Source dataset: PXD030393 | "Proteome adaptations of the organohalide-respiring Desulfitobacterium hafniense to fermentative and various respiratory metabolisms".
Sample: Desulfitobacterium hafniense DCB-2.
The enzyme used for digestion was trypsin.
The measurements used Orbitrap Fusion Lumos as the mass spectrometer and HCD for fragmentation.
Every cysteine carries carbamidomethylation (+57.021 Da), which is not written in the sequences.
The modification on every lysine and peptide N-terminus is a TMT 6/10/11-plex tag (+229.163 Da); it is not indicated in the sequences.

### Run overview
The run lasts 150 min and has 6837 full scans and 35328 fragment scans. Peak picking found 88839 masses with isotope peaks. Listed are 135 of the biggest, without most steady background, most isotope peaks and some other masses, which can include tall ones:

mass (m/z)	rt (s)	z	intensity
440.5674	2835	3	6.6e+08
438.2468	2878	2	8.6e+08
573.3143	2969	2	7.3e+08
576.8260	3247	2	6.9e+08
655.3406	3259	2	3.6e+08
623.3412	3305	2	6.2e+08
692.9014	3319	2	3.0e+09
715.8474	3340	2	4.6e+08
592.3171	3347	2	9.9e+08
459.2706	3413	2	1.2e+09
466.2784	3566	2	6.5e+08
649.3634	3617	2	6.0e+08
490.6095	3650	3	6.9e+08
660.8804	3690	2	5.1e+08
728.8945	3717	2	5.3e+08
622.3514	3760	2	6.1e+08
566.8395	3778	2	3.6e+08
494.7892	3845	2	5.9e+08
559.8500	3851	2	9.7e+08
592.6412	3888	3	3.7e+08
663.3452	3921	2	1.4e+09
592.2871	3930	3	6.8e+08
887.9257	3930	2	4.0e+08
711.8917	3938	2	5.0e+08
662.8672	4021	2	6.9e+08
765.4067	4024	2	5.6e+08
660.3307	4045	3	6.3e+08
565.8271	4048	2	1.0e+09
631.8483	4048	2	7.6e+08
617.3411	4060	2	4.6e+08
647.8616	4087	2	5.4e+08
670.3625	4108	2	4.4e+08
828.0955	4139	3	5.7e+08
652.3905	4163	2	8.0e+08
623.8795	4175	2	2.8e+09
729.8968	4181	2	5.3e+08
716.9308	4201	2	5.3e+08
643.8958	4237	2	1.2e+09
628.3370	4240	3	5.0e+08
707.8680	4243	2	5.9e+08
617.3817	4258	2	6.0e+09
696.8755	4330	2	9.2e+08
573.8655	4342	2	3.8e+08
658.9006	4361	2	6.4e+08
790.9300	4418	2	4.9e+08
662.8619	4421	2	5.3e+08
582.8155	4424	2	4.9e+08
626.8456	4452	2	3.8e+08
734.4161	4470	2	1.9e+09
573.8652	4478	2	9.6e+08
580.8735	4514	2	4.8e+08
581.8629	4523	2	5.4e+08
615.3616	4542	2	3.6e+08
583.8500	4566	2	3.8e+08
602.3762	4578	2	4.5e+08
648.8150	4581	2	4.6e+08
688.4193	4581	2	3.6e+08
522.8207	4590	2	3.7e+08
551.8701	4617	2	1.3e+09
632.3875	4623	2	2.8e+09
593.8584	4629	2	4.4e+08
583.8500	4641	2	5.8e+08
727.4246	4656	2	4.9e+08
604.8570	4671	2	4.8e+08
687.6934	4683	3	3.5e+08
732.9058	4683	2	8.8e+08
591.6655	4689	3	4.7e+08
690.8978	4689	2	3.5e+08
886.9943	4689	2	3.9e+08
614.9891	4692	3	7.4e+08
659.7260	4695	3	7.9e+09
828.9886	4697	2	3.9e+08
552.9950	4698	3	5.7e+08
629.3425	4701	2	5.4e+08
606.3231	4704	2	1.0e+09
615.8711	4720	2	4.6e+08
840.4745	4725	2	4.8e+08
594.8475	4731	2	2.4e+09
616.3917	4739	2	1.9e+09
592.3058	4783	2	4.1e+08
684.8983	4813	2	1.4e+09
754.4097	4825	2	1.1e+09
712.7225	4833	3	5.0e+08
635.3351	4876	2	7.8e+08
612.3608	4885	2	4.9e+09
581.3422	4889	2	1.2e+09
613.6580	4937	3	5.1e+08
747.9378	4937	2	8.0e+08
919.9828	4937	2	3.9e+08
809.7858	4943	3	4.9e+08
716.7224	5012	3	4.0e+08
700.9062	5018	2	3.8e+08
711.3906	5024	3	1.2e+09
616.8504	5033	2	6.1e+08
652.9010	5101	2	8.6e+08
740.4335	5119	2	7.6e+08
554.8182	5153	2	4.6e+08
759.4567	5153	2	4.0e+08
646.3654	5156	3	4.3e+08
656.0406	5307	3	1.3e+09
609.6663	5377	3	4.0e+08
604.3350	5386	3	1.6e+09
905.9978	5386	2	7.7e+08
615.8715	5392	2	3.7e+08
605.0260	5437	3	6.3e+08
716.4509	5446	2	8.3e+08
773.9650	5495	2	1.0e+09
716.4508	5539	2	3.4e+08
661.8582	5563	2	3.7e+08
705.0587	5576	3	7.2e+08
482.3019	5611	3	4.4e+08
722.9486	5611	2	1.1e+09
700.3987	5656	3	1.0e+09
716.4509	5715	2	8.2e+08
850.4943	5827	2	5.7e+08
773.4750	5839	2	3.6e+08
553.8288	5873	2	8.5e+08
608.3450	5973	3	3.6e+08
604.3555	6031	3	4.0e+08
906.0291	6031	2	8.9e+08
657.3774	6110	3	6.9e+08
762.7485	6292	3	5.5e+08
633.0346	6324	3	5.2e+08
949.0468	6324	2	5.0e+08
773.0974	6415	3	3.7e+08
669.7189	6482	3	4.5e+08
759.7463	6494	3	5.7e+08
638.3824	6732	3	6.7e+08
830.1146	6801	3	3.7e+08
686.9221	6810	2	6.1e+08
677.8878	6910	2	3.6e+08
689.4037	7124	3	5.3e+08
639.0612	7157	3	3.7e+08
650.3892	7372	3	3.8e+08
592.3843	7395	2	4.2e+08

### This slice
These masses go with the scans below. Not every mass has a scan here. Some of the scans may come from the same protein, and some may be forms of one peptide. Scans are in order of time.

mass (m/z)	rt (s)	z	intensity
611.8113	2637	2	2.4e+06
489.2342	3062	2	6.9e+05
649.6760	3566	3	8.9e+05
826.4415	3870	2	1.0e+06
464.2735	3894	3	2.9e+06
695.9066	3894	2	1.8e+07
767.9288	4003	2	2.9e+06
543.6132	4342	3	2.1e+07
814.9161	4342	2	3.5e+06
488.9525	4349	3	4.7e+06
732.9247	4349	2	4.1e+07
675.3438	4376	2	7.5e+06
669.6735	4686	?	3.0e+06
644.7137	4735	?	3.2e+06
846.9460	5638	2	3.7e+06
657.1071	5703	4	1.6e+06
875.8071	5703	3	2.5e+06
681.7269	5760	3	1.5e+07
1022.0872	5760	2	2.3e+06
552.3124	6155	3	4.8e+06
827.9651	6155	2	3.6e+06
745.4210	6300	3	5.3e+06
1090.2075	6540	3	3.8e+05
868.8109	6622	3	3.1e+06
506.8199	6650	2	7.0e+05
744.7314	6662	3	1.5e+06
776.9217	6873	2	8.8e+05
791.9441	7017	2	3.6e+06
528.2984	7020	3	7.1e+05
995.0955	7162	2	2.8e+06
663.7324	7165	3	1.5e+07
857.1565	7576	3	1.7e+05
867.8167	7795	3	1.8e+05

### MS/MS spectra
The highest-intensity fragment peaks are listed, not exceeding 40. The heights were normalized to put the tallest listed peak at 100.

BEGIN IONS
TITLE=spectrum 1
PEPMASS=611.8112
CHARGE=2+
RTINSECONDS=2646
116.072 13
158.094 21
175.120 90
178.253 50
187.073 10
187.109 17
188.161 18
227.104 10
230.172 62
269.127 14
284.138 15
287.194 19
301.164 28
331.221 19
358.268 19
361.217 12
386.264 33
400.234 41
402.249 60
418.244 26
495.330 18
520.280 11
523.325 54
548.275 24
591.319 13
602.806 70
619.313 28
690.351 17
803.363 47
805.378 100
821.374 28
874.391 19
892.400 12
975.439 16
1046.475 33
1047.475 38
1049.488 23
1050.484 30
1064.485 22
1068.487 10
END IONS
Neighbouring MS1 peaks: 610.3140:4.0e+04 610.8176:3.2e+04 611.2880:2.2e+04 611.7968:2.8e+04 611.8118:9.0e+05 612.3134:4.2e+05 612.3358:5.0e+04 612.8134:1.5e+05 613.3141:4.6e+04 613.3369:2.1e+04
Sequences that fit: no confident match

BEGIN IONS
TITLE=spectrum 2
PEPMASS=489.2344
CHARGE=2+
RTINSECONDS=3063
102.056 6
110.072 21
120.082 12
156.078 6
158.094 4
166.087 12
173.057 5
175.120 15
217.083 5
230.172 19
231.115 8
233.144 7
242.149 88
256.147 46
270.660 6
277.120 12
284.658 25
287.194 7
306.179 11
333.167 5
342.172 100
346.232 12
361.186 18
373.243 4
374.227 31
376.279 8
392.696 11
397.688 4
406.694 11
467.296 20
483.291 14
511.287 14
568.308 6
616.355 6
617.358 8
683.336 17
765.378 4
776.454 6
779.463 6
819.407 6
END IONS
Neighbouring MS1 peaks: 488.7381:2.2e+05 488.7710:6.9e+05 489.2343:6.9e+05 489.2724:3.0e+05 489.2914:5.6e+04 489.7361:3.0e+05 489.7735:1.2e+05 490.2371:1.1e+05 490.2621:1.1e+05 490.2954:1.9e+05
Sequences that fit:
1. GSHGDEF: secure, 98%
Protein: Uncharacterized protein (Dhaf_0377, B8G1S1)
Fragment ions: immonium E = 102.06, immonium H = 110.07, immonium F = 120.08, y1 = 166.09, internal-GD = 173.06, whole tag = 230.17, y2-H2O = 277.12, b4++ = 284.66, b1 = 287.19, b5-H2O++ = 333.17, b5++ = 342.17, a2 = 346.23, b2 = 374.23, b6-H2O++ = 397.69, b6++ = 406.69, a3 = 483.29, b3 = 511.29, b4 = 568.31, b5 = 683.34

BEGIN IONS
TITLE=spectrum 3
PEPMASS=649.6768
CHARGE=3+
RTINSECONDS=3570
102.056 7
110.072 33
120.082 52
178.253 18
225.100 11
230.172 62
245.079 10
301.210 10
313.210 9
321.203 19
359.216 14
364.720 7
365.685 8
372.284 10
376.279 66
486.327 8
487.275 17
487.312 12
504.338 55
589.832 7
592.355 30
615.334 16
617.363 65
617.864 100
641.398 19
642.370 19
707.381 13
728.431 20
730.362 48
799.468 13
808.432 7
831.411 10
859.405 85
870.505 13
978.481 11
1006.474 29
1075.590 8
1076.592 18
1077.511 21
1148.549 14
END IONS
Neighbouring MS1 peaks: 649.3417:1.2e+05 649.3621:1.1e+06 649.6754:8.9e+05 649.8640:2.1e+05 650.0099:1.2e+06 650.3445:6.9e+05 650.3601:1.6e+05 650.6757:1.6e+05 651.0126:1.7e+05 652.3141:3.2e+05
Sequences that fit:
1. EQQDEFAAASHQK: secure, 99%
Protein: Acetyl-CoA acetyltransferase (Dhaf_4531, B8FWN4)
Fragment ions: immonium E = 102.06, immonium H = 110.07, immonium F = 120.08, internal-SH = 225.10, whole tag = 230.17, internal-DE = 245.08, y3++ = 321.20, b1 = 359.22, y4++ = 364.72, y1 = 376.28, y2-H2O = 486.33, b2 = 487.28, y2-NH3 = 487.31, y2 = 504.34, b3 = 615.33, y3 = 641.40, y4 = 728.43, b4 = 730.36, y5 = 799.47, a5 = 831.41, b5 = 859.41, y6 = 870.51, a6 = 978.48, b6 = 1006.47, b7 = 1077.51, b8 = 1148.55

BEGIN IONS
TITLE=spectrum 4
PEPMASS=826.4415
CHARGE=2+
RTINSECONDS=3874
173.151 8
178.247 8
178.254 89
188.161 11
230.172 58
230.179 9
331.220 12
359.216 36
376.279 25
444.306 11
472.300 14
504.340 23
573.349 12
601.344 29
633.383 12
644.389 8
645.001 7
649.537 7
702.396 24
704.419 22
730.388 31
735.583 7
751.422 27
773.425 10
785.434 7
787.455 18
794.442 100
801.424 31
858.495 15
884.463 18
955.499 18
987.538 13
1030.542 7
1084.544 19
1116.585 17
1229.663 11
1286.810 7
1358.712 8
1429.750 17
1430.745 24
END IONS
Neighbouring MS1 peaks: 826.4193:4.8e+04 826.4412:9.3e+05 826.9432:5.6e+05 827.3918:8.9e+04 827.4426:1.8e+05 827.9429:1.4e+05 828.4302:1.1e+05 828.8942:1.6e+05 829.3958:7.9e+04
Sequences that fit:
1. ELEEAM(+15.99)AEQK: secure, 99%
Protein: MazG family protein (Dhaf_0134, B8FZC0)
Fragment ions: whole tag = 230.17, a1 = 331.22, b1 = 359.22, y1 = 376.28, a2 = 444.31, b2 = 472.30, y2 = 504.34, a3 = 573.35, b3 = 601.34, y3 = 633.38, a4 = 702.40, y4 = 704.42, b4 = 730.39, a5 = 773.43, y5-CH4SO = 787.46, precursor-CH4SO++ = 794.44, b5 = 801.42, y6-CH4SO = 858.50, b6-CH4SO = 884.46, b7-CH4SO = 955.50, y7-CH4SO = 987.54, b8-CH4SO = 1084.54, y8-CH4SO = 1116.59, y9-CH4SO = 1229.66

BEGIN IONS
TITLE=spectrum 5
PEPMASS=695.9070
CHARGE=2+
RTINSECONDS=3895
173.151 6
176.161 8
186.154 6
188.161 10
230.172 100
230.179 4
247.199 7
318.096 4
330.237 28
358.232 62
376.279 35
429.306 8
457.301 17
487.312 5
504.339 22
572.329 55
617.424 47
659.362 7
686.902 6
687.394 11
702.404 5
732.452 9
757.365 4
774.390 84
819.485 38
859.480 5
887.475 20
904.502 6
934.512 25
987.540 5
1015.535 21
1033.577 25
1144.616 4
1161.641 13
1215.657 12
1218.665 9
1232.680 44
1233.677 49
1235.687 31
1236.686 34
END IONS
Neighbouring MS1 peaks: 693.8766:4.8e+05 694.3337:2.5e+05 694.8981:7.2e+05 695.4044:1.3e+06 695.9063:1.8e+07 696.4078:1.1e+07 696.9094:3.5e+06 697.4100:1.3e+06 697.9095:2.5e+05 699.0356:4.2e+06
Sequences that fit:
1. QVDSDLQK: secure, 99%
Protein: DUF1232 domain-containing protein (Dhaf_0867, B8FX44)
Fragment ions: whole tag = 230.17, internal-DSD = 318.10, a1 = 330.24, b1 = 358.23, y1 = 376.28, a2 = 429.31, b2 = 457.30, y2-NH3 = 487.31, y2 = 504.34, b3 = 572.33, y3 = 617.42, b4 = 659.36, precursor-H2O++ = 686.90, precursor-NH3++ = 687.39, y4 = 732.45, b5-NH3 = 757.37, b5 = 774.39, y5 = 819.49, a6 = 859.48, b6 = 887.48, y6 = 934.51, a7 = 987.54, b7 = 1015.54, y7 = 1033.58

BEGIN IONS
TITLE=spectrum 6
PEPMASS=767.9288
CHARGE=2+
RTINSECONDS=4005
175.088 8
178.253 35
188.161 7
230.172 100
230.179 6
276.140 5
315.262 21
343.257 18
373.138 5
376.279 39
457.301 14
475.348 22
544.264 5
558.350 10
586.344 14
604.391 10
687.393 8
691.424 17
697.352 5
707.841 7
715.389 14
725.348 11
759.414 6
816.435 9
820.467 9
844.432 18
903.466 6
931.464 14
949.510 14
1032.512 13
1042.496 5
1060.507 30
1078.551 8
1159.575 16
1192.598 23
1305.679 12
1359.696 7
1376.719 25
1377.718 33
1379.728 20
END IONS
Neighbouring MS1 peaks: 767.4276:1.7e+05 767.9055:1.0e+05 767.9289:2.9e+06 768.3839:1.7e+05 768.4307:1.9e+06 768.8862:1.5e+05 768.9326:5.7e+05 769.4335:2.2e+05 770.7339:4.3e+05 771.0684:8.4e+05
Sequences that fit:
1. INEEESEVK: secure, 99%
Protein: DUF4179 domain-containing protein (Dhaf_3597, B8FQS7)
Fragment ions: whole tag = 230.17, a1 = 315.26, b1 = 343.26, internal-NEE = 373.14, y1 = 376.28, b2 = 457.30, y2 = 475.35, a3 = 558.35, b3 = 586.34, y3 = 604.39, a4 = 687.39, y4 = 691.42, b4 = 715.39, precursor-NH3++ = 759.41, a5 = 816.44, y5 = 820.47, b5 = 844.43, a6 = 903.47, b6 = 931.46, y6 = 949.51, a7 = 1032.51, b7-H2O = 1042.50, b7 = 1060.51, y7 = 1078.55, b8 = 1159.58, y8 = 1192.60

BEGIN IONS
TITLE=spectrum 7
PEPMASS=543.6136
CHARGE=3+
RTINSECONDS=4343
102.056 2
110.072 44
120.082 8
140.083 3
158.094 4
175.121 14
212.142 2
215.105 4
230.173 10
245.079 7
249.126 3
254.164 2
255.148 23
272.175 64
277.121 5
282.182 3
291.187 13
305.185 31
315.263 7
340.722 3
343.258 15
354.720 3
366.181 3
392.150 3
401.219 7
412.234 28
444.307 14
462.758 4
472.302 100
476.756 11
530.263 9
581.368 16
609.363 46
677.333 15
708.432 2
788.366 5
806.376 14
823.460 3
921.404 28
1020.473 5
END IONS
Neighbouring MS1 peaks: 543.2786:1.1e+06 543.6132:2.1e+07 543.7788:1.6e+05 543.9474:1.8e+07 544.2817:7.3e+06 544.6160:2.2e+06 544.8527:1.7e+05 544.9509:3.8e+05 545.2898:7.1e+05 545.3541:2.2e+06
Sequences that fit:
1. LEHVDEFEEPR: secure, 99%
Protein: Uncharacterized protein (Dhaf_0565, B8FUY6)
Fragment ions: immonium E = 102.06, immonium H = 110.07, immonium F = 120.08, y1-NH3 = 158.09, y1 = 175.12, internal-VD = 215.11, whole tag = 230.17, internal-DE = 245.08, internal-EF-CO = 249.13, y2-H2O = 254.16, y2-NH3 = 255.15, y2 = 272.18, internal-EF = 277.12, b3++ = 305.19, a1 = 315.26, b1 = 343.26, b4++ = 354.72, internal-EHV = 366.18, internal-DEF = 392.15, y3 = 401.22, b5++ = 412.23, a2 = 444.31, b2 = 472.30, b6++ = 476.76, y4 = 530.26, a3 = 581.37, b3 = 609.36, y5 = 677.33, b4 = 708.43, y6-H2O = 788.37, y6 = 806.38, b5 = 823.46, y7 = 921.40, y8 = 1020.47

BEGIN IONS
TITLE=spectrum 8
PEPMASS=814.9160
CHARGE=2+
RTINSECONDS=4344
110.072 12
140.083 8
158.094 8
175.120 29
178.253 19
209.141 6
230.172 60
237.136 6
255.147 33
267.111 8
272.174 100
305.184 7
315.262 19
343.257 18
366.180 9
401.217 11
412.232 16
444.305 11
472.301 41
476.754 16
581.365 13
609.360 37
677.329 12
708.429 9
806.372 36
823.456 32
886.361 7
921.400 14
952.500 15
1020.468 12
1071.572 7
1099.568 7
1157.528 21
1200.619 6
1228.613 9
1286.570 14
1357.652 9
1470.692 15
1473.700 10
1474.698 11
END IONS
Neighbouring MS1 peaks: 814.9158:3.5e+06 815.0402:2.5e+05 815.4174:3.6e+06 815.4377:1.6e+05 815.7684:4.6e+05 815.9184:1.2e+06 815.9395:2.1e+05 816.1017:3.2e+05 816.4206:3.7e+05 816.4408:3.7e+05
The same neutral mass as scan 7, at another charge and at about the same time. Shared peaks include that scan's b6++, y1, y2, y3, y5, y6, y7 and y8.
Sequences that fit:
1. LEHVDEFEEPR: secure, 99%
Protein: Uncharacterized protein (Dhaf_0565, B8FUY6)
Fragment ions: immonium H = 110.07, y1-NH3 = 158.09, y1 = 175.12, internal-HV-CO = 209.14, whole tag = 230.17, internal-HV = 237.14, y2-NH3 = 255.15, internal-EH = 267.11, y2 = 272.17, a1 = 315.26, b1 = 343.26, internal-EHV = 366.18, y3 = 401.22, b5++ = 412.23, a2 = 444.31, b2 = 472.30, b6++ = 476.75, a3 = 581.37, b3 = 609.36, y5 = 677.33, b4 = 708.43, y6 = 806.37, b5 = 823.46, y7 = 921.40, b6 = 952.50, y8 = 1020.47, a7 = 1071.57, b7 = 1099.57, y9 = 1157.53, a8 = 1200.62, b8 = 1228.61, y10 = 1286.57, b9 = 1357.65

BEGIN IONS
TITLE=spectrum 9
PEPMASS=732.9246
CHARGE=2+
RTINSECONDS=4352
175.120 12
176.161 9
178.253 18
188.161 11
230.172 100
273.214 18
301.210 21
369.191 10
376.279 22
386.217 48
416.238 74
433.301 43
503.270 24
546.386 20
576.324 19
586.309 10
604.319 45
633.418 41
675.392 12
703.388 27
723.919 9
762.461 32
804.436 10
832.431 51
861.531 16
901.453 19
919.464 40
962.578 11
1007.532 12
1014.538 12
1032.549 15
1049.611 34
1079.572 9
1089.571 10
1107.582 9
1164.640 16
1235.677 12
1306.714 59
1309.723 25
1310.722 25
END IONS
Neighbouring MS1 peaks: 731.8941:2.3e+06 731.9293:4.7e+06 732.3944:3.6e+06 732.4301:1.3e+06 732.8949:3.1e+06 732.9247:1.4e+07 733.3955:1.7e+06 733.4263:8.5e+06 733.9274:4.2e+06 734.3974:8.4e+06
Sequences that fit:
1. ADSTVESLGK: secure, 99%
Protein: Acetyl-CoA acetyltransferase (Dhaf_4531, B8FWN4)
Fragment ions: whole tag = 230.17, a1 = 273.21, b1 = 301.21, y1 = 376.28, b2 = 416.24, y2 = 433.30, b3 = 503.27, y3 = 546.39, a4 = 576.32, b4-H2O = 586.31, b4 = 604.32, y4 = 633.42, a5 = 675.39, b5 = 703.39, precursor-H2O++ = 723.92, y5 = 762.46, a6 = 804.44, b6 = 832.43, y6 = 861.53, b7-H2O = 901.45, b7 = 919.46, y7 = 962.58, b8-H2O = 1014.54, b8 = 1032.55, y8 = 1049.61, b9 = 1089.57, y9 = 1164.64

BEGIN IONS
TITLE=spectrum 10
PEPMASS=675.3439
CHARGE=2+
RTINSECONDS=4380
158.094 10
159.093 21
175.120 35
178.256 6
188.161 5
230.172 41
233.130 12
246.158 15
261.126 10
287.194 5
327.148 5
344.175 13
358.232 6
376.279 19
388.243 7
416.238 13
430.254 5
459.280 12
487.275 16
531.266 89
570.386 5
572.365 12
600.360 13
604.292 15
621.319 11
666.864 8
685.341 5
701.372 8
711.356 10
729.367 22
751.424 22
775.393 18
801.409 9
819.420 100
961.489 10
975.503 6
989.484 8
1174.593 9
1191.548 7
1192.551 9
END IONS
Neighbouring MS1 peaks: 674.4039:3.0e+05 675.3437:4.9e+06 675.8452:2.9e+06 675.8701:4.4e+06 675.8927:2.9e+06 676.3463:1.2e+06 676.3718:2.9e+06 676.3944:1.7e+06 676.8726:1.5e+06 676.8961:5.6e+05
Sequences that fit:
1. GEDPTPYWR: secure, 99%
Protein: Methylated DNA-protein cysteine methyltransferase (Dhaf_2320, B8FTB7)
Fragment ions: y1-NH3 = 158.09, immonium W = 159.09, y1 = 175.12, whole tag = 230.17, internal-PY-CO = 233.13, internal-PY = 261.13, b1 = 287.19, y2-NH3 = 344.18, a2 = 388.24, b2 = 416.24, b3 = 531.27, y4-NH3 = 604.29, y4 = 621.32, a5 = 701.37, b5-H2O = 711.36, b5 = 729.37, y6-H2O = 801.41, y6 = 819.42, a7 = 961.49, b7 = 989.48

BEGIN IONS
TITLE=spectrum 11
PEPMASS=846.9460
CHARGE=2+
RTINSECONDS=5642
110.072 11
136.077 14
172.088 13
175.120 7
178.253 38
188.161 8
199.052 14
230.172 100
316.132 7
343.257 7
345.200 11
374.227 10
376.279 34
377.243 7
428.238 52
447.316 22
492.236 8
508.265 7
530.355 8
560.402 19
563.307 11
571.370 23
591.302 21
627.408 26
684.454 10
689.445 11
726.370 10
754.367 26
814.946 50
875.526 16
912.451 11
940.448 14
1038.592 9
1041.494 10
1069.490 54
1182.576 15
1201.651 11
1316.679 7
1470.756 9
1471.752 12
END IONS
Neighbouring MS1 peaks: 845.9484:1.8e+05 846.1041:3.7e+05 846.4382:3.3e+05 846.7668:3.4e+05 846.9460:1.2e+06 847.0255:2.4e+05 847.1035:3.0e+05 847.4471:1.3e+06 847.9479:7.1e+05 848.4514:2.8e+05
Sequences that fit:
1. M(+15.99)DYYWEIAK: secure, 99%
Protein: MazG family protein (Dhaf_0134, B8FZC0)
Fragment ions: immonium Y = 136.08, whole tag = 230.17, y1 = 376.28, b2-CH4SO = 428.24, y2 = 447.32, b2 = 492.24, y3 = 560.40, b3-CH4SO = 591.30, y4 = 689.45, b4-CH4SO = 754.37, precursor-CH4SO++ = 814.95, y5 = 875.53, b5-CH4SO = 940.45, y6 = 1038.59, b6-CH4SO = 1069.49, b7-CH4SO = 1182.58, y7 = 1201.65, y8 = 1316.68

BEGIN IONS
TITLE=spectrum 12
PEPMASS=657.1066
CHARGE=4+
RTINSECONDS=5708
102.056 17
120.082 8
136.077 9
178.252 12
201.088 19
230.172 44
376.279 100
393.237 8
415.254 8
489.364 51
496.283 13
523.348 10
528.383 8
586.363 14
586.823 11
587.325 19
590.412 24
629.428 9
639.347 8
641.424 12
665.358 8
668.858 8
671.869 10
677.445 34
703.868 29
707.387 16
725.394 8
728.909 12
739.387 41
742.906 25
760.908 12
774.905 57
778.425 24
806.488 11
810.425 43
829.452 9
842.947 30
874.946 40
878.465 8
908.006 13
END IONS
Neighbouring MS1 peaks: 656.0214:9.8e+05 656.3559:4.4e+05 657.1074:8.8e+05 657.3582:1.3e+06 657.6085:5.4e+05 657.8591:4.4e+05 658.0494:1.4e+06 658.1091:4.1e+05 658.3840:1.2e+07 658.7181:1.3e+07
Sequences that fit:
1. YIM(+15.99)LRPEEEAAAEAESTLK: secure, 99%
Protein: Uncharacterized protein (Dhaf_0565, B8FUY6)
Fragment ions: immonium E = 102.06, immonium Y = 136.08, internal-EA = 201.09, whole tag = 230.17, y1 = 376.28, b1 = 393.24, y2 = 489.36, y3 = 590.41, b8++ = 639.35, y4 = 677.45, b9++ = 703.87, b10++ = 739.39, b11++ = 774.91, y5 = 806.49, b12++ = 810.43, b13++ = 874.95

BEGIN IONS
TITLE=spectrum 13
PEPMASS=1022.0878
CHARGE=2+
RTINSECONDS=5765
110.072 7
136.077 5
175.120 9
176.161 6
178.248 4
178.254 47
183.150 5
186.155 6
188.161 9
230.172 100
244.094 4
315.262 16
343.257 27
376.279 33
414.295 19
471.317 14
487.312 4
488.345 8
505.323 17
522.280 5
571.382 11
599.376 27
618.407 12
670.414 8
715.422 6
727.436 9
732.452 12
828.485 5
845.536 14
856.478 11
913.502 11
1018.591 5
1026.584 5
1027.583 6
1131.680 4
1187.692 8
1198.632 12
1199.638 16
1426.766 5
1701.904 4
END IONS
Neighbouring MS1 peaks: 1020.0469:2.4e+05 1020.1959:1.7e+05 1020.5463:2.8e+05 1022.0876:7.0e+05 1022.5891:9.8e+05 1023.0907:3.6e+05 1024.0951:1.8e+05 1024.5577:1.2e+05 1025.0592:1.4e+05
Sequences that fit:
1. LAGQAGEGLGDLNLEK: secure, 99%
Protein: MazG family protein (Dhaf_0134, B8FZC0)
Fragment ions: whole tag = 230.17, internal-GEG = 244.09, a1 = 315.26, b1 = 343.26, y1 = 376.28, b2 = 414.30, b3 = 471.32, y2-H2O = 487.31, y2 = 505.32, a4 = 571.38, b4 = 599.38, y3 = 618.41, b5 = 670.41, y4-NH3 = 715.42, b6 = 727.44, y4 = 732.45, a7 = 828.49, y5 = 845.54, b7 = 856.48, b8 = 913.50, b9 = 1026.58, b9 iso1 = 1027.58, y9 = 1187.69, b11 = 1198.63, b11 iso1 = 1199.64

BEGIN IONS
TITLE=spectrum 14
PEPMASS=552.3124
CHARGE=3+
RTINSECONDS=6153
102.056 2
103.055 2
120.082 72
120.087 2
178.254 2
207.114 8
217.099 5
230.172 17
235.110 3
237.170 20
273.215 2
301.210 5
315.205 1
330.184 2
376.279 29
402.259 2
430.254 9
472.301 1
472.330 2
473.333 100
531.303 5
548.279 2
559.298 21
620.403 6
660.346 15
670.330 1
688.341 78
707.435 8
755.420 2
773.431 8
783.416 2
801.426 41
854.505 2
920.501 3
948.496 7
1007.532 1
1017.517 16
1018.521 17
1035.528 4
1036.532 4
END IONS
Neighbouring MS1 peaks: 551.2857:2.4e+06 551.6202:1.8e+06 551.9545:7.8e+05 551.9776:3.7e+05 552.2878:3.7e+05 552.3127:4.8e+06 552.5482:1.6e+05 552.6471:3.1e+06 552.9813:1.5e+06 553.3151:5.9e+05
Sequences that fit:
1. AEEELFSFPK: secure, 99%
Protein: MazG family protein (Dhaf_0134, B8FZC0)
Fragment ions: immonium E = 102.06, immonium F = 120.08, internal-FS-CO = 207.11, internal-FS-H2O = 217.10, whole tag = 230.17, internal-FS = 235.11, y2++ = 237.17, a1 = 273.22, b1 = 301.21, y1 = 376.28, a2 = 402.26, b2 = 430.25, y2 = 473.33, a3 = 531.30, b3 = 559.30, y3 = 620.40, a4 = 660.35, b4-H2O = 670.33, b4 = 688.34, y4 = 707.44, a5 = 773.43, b5-H2O = 783.42, b5 = 801.43, y5 = 854.51, a6 = 920.50, b6 = 948.50, a7 = 1007.53, b7-H2O = 1017.52, b7-H2O iso1 = 1018.52, b7 = 1035.53, b7 iso1 = 1036.53

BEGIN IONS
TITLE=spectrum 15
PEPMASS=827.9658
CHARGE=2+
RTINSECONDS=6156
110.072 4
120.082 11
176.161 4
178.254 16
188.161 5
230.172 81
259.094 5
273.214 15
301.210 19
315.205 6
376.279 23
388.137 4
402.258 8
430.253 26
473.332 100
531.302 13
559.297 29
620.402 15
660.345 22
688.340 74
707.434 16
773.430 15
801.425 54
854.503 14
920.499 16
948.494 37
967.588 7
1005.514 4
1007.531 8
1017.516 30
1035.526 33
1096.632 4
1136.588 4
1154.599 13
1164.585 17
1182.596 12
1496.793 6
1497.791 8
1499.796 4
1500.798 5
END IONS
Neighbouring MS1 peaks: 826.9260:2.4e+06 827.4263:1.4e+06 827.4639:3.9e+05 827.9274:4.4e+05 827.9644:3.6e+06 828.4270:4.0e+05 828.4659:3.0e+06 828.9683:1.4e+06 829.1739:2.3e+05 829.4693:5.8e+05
The same neutral mass as scan 14, at another charge and at about the same time. Shared peaks include scan 14's b5, b6, b7, y1, y2, y3, y4 and y5.
Sequences that fit:
1. AEEELFSFPK: secure, 99%
Protein: MazG family protein (Dhaf_0134, B8FZC0)
Fragment ions: immonium F = 120.08, whole tag = 230.17, internal-EE = 259.09, a1 = 273.21, b1 = 301.21, y1 = 376.28, internal-EEE = 388.14, a2 = 402.26, b2 = 430.25, y2 = 473.33, a3 = 531.30, b3 = 559.30, y3 = 620.40, a4 = 660.35, b4 = 688.34, y4 = 707.43, a5 = 773.43, b5 = 801.43, y5 = 854.50, a6 = 920.50, b6 = 948.49, y6 = 967.59, a7 = 1007.53, b7-H2O = 1017.52, b7 = 1035.53, y7 = 1096.63, a8 = 1154.60, b8-H2O = 1164.59, b8 = 1182.60

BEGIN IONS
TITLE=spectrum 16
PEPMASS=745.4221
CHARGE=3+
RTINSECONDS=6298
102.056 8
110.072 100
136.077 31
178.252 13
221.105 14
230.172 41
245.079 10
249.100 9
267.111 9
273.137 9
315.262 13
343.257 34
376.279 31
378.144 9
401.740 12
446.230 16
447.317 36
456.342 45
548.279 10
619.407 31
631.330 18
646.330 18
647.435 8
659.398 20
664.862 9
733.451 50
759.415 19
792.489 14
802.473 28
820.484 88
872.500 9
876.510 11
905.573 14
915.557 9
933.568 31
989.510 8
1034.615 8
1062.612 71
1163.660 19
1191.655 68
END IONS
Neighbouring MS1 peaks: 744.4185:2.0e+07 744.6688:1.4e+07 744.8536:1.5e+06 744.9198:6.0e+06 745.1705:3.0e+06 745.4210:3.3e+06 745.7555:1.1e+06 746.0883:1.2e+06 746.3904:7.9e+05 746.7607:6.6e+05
Sequences that fit:
1. ILSFEGVEPTEENIAK: probable, 90%
Protein: ABC-type phosphate transport system periplasmic component-like protein (Dhaf_0121, B8FZA7)
Fragment ions: immonium E = 102.06, whole tag = 230.17, a1 = 315.26, b1 = 343.26, y1 = 376.28, y2 = 447.32, b2 = 456.34, b6 = 876.51

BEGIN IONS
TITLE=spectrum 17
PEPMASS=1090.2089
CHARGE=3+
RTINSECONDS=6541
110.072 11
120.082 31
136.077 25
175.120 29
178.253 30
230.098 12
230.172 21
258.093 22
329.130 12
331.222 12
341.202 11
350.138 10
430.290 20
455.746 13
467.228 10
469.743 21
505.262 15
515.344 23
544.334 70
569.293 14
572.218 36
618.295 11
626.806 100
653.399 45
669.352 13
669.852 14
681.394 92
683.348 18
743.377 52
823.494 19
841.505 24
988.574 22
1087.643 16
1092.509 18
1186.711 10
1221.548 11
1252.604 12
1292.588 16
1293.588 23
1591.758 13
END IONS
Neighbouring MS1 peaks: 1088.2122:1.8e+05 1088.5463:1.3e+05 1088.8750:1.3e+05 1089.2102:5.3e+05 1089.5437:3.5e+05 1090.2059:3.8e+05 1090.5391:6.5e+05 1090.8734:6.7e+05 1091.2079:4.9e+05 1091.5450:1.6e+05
Sequences that fit:
1. TVNHPCAQDLLAEGLQAESFDYLYER: secure, 99%
Protein: MazG family protein (Dhaf_0134, B8FZC0)
Fragment ions: immonium H = 110.07, immonium F = 120.08, immonium Y = 136.08, y1 = 175.12, internal-PC-CO = 230.10, whole tag = 230.17, internal-PC = 258.09, internal-PCA = 329.13, b1 = 331.22, b4++ = 341.20, internal-SFD = 350.14, b2 = 430.29, y3 = 467.23, b6++ = 469.74, b7++ = 505.26, b3 = 544.33, b8++ = 569.29, internal-PCAQD = 572.22, b9-NH3++ = 618.30, b9++ = 626.81, a4 = 653.40, b4 = 681.39, b10++ = 683.35, y5 = 743.38, y8 = 1092.51, y9 = 1221.55, b9 = 1252.60, y10 = 1292.59, y10 iso1 = 1293.59

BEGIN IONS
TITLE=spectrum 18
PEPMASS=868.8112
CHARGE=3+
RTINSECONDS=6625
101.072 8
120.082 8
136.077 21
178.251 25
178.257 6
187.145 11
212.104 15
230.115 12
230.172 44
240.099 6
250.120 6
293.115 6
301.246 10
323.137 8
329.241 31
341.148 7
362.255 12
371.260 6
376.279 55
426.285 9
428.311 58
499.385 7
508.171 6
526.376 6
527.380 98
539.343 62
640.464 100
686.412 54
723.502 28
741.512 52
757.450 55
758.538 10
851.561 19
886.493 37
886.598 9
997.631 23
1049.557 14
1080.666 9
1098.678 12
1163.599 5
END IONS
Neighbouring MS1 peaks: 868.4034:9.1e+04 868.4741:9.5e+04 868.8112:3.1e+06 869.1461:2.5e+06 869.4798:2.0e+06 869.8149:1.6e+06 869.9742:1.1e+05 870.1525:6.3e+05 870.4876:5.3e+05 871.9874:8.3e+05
Sequences that fit:
1. VVVLTQQTLDDNYEAFYK: secure, 99%
Protein: Glucosamine-6-phosphate deaminase (Dhaf_1549, B8FP74)
Fragment ions: immonium Q = 101.07, immonium F = 120.08, immonium Y = 136.08, internal-TQ-H2O = 212.10, internal-TQ = 230.12, whole tag = 230.17, internal-YE = 293.12, a1 = 301.25, b1 = 329.24, y1 = 376.28, b2 = 428.31, a3 = 499.39, internal-DDNY = 508.17, b3 = 527.38, y2 = 539.34, b4 = 640.46, y3 = 686.41, b5-H2O = 723.50, b5 = 741.51, y4 = 757.45, b6-H2O = 851.56, y5 = 886.49, b7 = 997.63, y6 = 1049.56, b8-H2O = 1080.67, b8 = 1098.68, y7 = 1163.60

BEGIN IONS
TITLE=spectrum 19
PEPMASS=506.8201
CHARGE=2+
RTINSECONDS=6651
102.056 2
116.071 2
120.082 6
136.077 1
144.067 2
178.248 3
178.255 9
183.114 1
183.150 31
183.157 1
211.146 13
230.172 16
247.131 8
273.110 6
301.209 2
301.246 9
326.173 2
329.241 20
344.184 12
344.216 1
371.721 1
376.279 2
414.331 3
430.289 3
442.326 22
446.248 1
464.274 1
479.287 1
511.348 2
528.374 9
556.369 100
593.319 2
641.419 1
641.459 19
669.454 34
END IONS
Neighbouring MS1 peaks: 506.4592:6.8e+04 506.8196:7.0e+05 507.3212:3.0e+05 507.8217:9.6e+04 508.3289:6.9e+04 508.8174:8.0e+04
Sequences that fit:
1. VINIPLD: uncertain, 60%
2. something unlisted: uncertain, 40%
Protein: DUF4179 domain-containing protein (Dhaf_3597, B8FQS7), if the peptide is right
Fragment ions: internal-IP-CO = 183.15, internal-IP = 211.15, whole tag = 230.17, y2 = 247.13, a1 = 301.25, y3-H2O = 326.17, b1 = 329.24, y3 = 344.18, a2 = 414.33, b2 = 442.33, a3 = 528.37, b3 = 556.37, a4 = 641.46, b4 = 669.45

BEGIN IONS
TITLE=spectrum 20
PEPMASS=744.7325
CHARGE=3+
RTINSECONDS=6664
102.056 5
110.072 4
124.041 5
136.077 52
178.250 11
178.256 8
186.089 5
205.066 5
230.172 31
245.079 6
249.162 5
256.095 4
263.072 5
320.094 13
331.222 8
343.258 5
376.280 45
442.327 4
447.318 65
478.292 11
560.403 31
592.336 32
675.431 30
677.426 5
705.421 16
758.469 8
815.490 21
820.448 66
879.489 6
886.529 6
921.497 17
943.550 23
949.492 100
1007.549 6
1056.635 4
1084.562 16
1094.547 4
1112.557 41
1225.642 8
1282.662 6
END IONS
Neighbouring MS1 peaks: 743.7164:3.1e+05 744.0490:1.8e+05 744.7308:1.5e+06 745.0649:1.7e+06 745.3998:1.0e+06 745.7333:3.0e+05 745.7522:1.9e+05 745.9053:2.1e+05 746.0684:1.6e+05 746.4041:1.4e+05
Sequences that fit:
1. TFNLDEYLGAGM(+15.99)DLAK: secure, 99%
Protein: Glucosamine-6-phosphate deaminase (Dhaf_1549, B8FP74)
Fragment ions: immonium E = 102.06, immonium Y = 136.08, internal-GAG = 186.09, internal-GM(+15.99) = 205.07, whole tag = 230.17, internal-DE = 245.08, internal-M(+15.99)D = 263.07, internal-GM(+15.99)D = 320.09, b1 = 331.22, y1 = 376.28, y2 = 447.32, b2 = 478.29, y3 = 560.40, b3 = 592.34, y4 = 675.43, a4 = 677.43, b4 = 705.42, y5-CH4SO = 758.47, y6-CH4SO = 815.49, b5 = 820.45, y6 = 879.49, y7-CH4SO = 886.53, a6 = 921.50, y8-CH4SO = 943.55, b6 = 949.49, y8 = 1007.55, y9-CH4SO = 1056.64, a7 = 1084.56, b7-H2O = 1094.55, b7 = 1112.56, b8 = 1225.64, b9 = 1282.66

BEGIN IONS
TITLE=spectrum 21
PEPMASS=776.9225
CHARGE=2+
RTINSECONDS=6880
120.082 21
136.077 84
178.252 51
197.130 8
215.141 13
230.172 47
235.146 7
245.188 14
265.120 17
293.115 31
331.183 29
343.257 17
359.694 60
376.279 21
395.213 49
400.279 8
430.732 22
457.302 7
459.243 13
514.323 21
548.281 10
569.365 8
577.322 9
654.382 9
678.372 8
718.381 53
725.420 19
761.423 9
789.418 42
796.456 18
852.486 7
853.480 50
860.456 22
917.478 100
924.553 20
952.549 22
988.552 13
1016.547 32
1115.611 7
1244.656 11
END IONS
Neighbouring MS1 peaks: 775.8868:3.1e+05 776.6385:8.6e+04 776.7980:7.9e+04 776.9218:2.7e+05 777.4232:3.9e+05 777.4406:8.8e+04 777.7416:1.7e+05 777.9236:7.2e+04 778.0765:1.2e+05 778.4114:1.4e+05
Sequences that fit:
1. IGGGM(+15.99)GAAGVYELL: secure, 99%
Protein: Acetyl-CoA acetyltransferase (Dhaf_4531, B8FWN4)
Fragment ions: immonium Y = 136.08, whole tag = 230.17, y2 = 245.19, b1 = 343.26, b2 = 400.28, b3 = 457.30, b4 = 514.32, b6-CH4SO = 654.38, b6 = 718.38, b7-CH4SO = 725.42, a7 = 761.42, b7 = 789.42, b8-CH4SO = 796.46, b9-CH4SO = 853.48, b8 = 860.46, b9 = 917.48, b10-CH4SO = 952.55, a10 = 988.55, b10 = 1016.55, b11-CH4SO = 1115.61, b12-CH4SO = 1244.66

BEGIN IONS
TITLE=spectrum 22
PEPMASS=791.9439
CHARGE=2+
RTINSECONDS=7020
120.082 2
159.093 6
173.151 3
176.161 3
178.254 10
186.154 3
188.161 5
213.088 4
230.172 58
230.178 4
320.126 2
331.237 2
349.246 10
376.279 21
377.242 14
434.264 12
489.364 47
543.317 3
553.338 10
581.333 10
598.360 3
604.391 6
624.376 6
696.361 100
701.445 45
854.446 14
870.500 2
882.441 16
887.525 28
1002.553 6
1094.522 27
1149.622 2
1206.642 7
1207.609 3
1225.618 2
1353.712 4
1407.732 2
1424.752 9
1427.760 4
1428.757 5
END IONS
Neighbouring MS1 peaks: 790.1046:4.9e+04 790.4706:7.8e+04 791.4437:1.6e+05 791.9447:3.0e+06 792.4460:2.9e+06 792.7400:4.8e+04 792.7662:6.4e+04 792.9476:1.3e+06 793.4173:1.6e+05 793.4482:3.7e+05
Sequences that fit:
1. FGFDWPDLK: secure, 99%
Protein: MazG family protein (Dhaf_0134, B8FZC0)
Fragment ions: immonium F = 120.08, immonium W = 159.09, internal-PD = 213.09, whole tag = 230.17, internal-GFD = 320.13, a1 = 349.25, y1 = 376.28, b1 = 377.24, b2 = 434.26, y2 = 489.36, a3 = 553.34, b3 = 581.33, y3 = 604.39, b4 = 696.36, y4 = 701.45, a5 = 854.45, y5-NH3 = 870.50, b5 = 882.44, y5 = 887.53, y6 = 1002.55, b7 = 1094.52, y7 = 1149.62, y8 = 1206.64, b8 = 1207.61

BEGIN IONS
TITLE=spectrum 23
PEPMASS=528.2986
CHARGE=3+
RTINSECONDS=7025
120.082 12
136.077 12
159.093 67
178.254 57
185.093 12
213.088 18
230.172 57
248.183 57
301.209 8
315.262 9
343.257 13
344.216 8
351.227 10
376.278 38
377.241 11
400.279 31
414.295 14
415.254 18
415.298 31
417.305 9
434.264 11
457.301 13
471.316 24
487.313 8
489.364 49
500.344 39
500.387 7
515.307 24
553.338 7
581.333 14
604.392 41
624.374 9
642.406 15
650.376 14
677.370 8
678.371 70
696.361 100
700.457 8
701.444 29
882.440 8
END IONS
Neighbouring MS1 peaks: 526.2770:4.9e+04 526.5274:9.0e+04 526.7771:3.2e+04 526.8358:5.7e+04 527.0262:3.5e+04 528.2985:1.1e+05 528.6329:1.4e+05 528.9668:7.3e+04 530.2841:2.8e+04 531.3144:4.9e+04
Same neutral mass as scan 22, in a different charge state and at about the same time. Shared peaks include scan 22's b2, b3, b4, b5, y1, y2, y3 and y4.
Sequences that fit:
1. FGFDWPDLK: secure, 99%
Protein: MazG family protein (Dhaf_0134, B8FZC0)
Fragment ions: immonium F = 120.08, immonium W = 159.09, internal-PD-CO = 185.09, internal-PD = 213.09, whole tag = 230.17, y4++ = 351.23, y1 = 376.28, b1 = 377.24, b2 = 434.26, y2 = 489.36, a3 = 553.34, b3 = 581.33, y3 = 604.39, b4 = 696.36, y4 = 701.44, b5 = 882.44

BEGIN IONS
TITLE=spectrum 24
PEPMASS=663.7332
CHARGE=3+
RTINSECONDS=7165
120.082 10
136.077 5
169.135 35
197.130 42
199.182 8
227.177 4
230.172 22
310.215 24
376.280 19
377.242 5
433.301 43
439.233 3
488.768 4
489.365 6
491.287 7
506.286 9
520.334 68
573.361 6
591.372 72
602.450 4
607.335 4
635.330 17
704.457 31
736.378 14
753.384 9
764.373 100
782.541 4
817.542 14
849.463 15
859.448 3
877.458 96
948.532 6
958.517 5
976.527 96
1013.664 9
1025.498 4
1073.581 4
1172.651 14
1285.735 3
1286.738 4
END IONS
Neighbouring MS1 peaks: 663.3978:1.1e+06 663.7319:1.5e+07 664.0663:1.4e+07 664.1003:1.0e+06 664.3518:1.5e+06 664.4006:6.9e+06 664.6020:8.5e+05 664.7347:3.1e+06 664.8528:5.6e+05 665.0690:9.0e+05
Sequences that fit:
1. FEEEIVPVLIASGK: secure, 99%
Protein: Acetyl-CoA acetyltransferase (Dhaf_4531, B8FWN4)
Fragment ions: immonium F = 120.08, internal-VP-CO = 169.14, internal-VP = 197.13, internal-LI-CO = 199.18, internal-LI = 227.18, whole tag = 230.17, internal-IVP = 310.22, y1 = 376.28, b1 = 377.24, y2 = 433.30, b2 = 506.29, y3 = 520.33, y4-H2O = 573.36, y4 = 591.37, a3 = 607.34, b3 = 635.33, y5 = 704.46, a4 = 736.38, b4 = 764.37, y6 = 817.54, a5 = 849.46, b5-H2O = 859.45, b5 = 877.46, a6 = 948.53, b6-H2O = 958.52, b6 = 976.53, y8 = 1013.66, b7 = 1073.58, b8 = 1172.65, b9 = 1285.74, b9 iso1 = 1286.74

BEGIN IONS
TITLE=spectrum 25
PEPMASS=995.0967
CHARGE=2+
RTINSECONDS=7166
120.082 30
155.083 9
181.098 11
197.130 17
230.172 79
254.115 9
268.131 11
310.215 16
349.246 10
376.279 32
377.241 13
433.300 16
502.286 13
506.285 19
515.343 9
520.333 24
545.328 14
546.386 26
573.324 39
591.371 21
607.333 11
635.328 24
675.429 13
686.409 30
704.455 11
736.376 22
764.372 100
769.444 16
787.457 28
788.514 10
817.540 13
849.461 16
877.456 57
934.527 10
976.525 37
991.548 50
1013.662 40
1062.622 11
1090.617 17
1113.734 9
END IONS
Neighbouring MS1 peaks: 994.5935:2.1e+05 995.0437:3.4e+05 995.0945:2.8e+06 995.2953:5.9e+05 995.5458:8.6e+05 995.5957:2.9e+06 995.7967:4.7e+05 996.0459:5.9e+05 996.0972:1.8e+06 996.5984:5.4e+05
The same neutral mass as scan 24, in a different charge state and at about the same time. Shared peaks include that scan's b6, y1, y2, y3, y4, y5, y6 and y8.
Sequences that fit:
1. FEEEIVPVLIASGK: secure, 99%
Protein: Acetyl-CoA acetyltransferase (Dhaf_4531, B8FWN4)
Fragment ions: immonium F = 120.08, internal-VP = 197.13, whole tag = 230.17, internal-IVP = 310.22, a1 = 349.25, y1 = 376.28, b1 = 377.24, y2 = 433.30, b2 = 506.29, y3 = 520.33, y4 = 591.37, a3 = 607.33, b3 = 635.33, y5 = 704.46, a4 = 736.38, b4 = 764.37, y6 = 817.54, a5 = 849.46, b5 = 877.46, b6 = 976.53, y8 = 1013.66

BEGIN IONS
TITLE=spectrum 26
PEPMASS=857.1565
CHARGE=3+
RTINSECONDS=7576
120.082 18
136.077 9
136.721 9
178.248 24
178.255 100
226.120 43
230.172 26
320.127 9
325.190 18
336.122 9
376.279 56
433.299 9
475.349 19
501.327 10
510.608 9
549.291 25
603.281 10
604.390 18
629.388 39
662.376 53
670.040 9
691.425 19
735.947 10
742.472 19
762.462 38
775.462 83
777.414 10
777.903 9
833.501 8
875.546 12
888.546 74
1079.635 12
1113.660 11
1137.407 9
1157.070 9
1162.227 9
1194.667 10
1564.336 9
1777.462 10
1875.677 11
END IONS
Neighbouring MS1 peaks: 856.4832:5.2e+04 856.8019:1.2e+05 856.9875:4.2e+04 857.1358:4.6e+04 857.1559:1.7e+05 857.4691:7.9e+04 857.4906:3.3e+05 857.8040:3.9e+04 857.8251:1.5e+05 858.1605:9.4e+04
Sequences that fit:
1. EW(+3.99)LIIPQVYDGFIASEVK: probable, 90%
Protein: MazG family protein (Dhaf_0134, B8FZC0)
Fragment ions: immonium F = 120.08, immonium Y = 136.08, internal-PQ = 226.12, whole tag = 230.17, internal-DGF = 320.13, internal-PQV = 325.19, internal-YDG = 336.12, y1 = 376.28, y2 = 475.35, b2 = 549.29, internal-PQVYD = 603.28, y3 = 604.39, b3 = 662.38, y4 = 691.43, y5 = 762.46, b4 = 775.46, y6 = 875.55, b5 = 888.55, y8 = 1079.64, b7 = 1113.66, y9 = 1194.67

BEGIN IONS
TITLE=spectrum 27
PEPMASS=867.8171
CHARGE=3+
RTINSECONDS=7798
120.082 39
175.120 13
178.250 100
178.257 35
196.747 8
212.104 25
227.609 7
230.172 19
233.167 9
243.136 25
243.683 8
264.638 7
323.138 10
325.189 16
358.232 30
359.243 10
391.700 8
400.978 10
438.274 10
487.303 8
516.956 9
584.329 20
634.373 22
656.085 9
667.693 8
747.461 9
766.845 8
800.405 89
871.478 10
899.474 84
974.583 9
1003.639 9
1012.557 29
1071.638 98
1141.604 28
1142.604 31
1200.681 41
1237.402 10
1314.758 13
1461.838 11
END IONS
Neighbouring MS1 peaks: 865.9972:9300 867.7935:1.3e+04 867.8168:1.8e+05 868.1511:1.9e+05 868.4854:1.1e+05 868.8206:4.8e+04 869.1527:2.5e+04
Sequences that fit:
1. QPESEVLEFIEPNLLFQALR: secure, 99%
Protein: Uncharacterized protein (Dhaf_0377, B8G1S1)
Fragment ions: immonium F = 120.08, y1 = 175.12, internal-PN = 212.10, whole tag = 230.17, internal-LE = 243.14, internal-PNL = 325.19, b1 = 358.23, y3 = 359.24, internal-PNLL = 438.27, y4 = 487.30, b3 = 584.33, y5 = 634.37, y6 = 747.46, b5 = 800.41, a6 = 871.48, b6 = 899.47, y8 = 974.58, b7 = 1012.56, y9 = 1071.64, b8 = 1141.60, b8 iso1 = 1142.60, y10 = 1200.68

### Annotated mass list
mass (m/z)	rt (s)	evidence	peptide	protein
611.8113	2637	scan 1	unknown	-
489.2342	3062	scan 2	GSHGDEF	Uncharacterized protein (B8G1S1)
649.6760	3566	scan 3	EQQDEFAAASHQK	Acetyl-CoA acetyltransferase (B8FWN4)
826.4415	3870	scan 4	ELEEAM(+15.99)AEQK	MazG family protein (B8FZC0)
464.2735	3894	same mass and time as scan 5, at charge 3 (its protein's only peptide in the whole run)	QVDSDLQK	DUF1232 domain-containing protein (B8FX44) (rests on one peptide)
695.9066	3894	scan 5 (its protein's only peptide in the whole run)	QVDSDLQK	DUF1232 domain-containing protein (B8FX44) (rests on one peptide)
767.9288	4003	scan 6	INEEESEVK	DUF4179 domain-containing protein (B8FQS7)
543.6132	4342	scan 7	LEHVDEFEEPR	Uncharacterized protein (B8FUY6)
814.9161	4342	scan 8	LEHVDEFEEPR	Uncharacterized protein (B8FUY6)
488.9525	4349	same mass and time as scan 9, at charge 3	ADSTVESLGK	Acetyl-CoA acetyltransferase (B8FWN4)
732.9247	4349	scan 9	ADSTVESLGK	Acetyl-CoA acetyltransferase (B8FWN4)
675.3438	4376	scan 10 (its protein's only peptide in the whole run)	GEDPTPYWR	Methylated DNA-protein cysteine methyltransferase (B8FTB7) (rests on one peptide)
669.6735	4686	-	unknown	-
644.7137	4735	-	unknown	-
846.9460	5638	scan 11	M(+15.99)DYYWEIAK	MazG family protein (B8FZC0)
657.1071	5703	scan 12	YIM(+15.99)LRPEEEAAAEAESTLK	Uncharacterized protein (B8FUY6)
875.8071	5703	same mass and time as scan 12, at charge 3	YIM(+15.99)LRPEEEAAAEAESTLK	Uncharacterized protein (B8FUY6)
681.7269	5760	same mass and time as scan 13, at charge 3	LAGQAGEGLGDLNLEK	MazG family protein (B8FZC0)
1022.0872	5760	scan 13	LAGQAGEGLGDLNLEK	MazG family protein (B8FZC0)
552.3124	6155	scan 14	AEEELFSFPK	MazG family protein (B8FZC0)
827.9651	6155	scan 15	AEEELFSFPK	MazG family protein (B8FZC0)
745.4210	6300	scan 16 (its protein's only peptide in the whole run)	ILSFEGVEPTEENIAK	ABC-type phosphate transport system periplasmic component-like protein (B8FZA7) (rests on one peptide)
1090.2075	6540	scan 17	TVNHPCAQDLLAEGLQAESFDYLYER	MazG family protein (B8FZC0)
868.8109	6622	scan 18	VVVLTQQTLDDNYEAFYK	Glucosamine-6-phosphate deaminase (B8FP74)
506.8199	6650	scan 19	VINIPLD (uncertain)	DUF4179 domain-containing protein (B8FQS7), if the peptide is right
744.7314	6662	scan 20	TFNLDEYLGAGM(+15.99)DLAK	Glucosamine-6-phosphate deaminase (B8FP74)
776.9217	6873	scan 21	IGGGM(+15.99)GAAGVYELL	Acetyl-CoA acetyltransferase (B8FWN4)
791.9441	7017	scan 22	FGFDWPDLK	MazG family protein (B8FZC0)
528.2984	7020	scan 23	FGFDWPDLK	MazG family protein (B8FZC0)
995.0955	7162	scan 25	FEEEIVPVLIASGK	Acetyl-CoA acetyltransferase (B8FWN4)
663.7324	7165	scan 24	FEEEIVPVLIASGK	Acetyl-CoA acetyltransferase (B8FWN4)
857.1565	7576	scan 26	EW(+3.99)LIIPQVYDGFIASEVK	MazG family protein (B8FZC0)
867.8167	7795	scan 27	QPESEVLEFIEPNLLFQALR	Uncharacterized protein (B8G1S1)

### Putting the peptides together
- Scans 2 and 27: 2 peptides of Uncharacterized protein (Dhaf_0377, B8G1S1). These scans cover residues 4-10 and 72-91 of its 175 residues.
- Scans 3, 9, 21, 24 and 25: 4 peptides of Acetyl-CoA acetyltransferase (Dhaf_4531, B8FWN4). These scans cover residues 164-176, 186-199, 213-222 and 371-384 of its 384 residues.
- Scans 4, 11, 13, 14, 15, 17, 22, 23 and 26: 7 peptides of MazG family protein (Dhaf_0134, B8FZC0). These scans cover residues 36-61, 155-172, 350-359, 377-385, 397-406 and 451-475 of its 493 residues.
- Scans 7, 8 and 12: 2 peptides of Uncharacterized protein (Dhaf_0565, B8FUY6). These scans cover residues 5-23 and 82-92 of its 116 residues.
- Scans 18 and 20: 2 peptides of Glucosamine-6-phosphate deaminase (Dhaf_1549, B8FP74). These scans cover residues 63-78 and 160-177 of its 271 residues.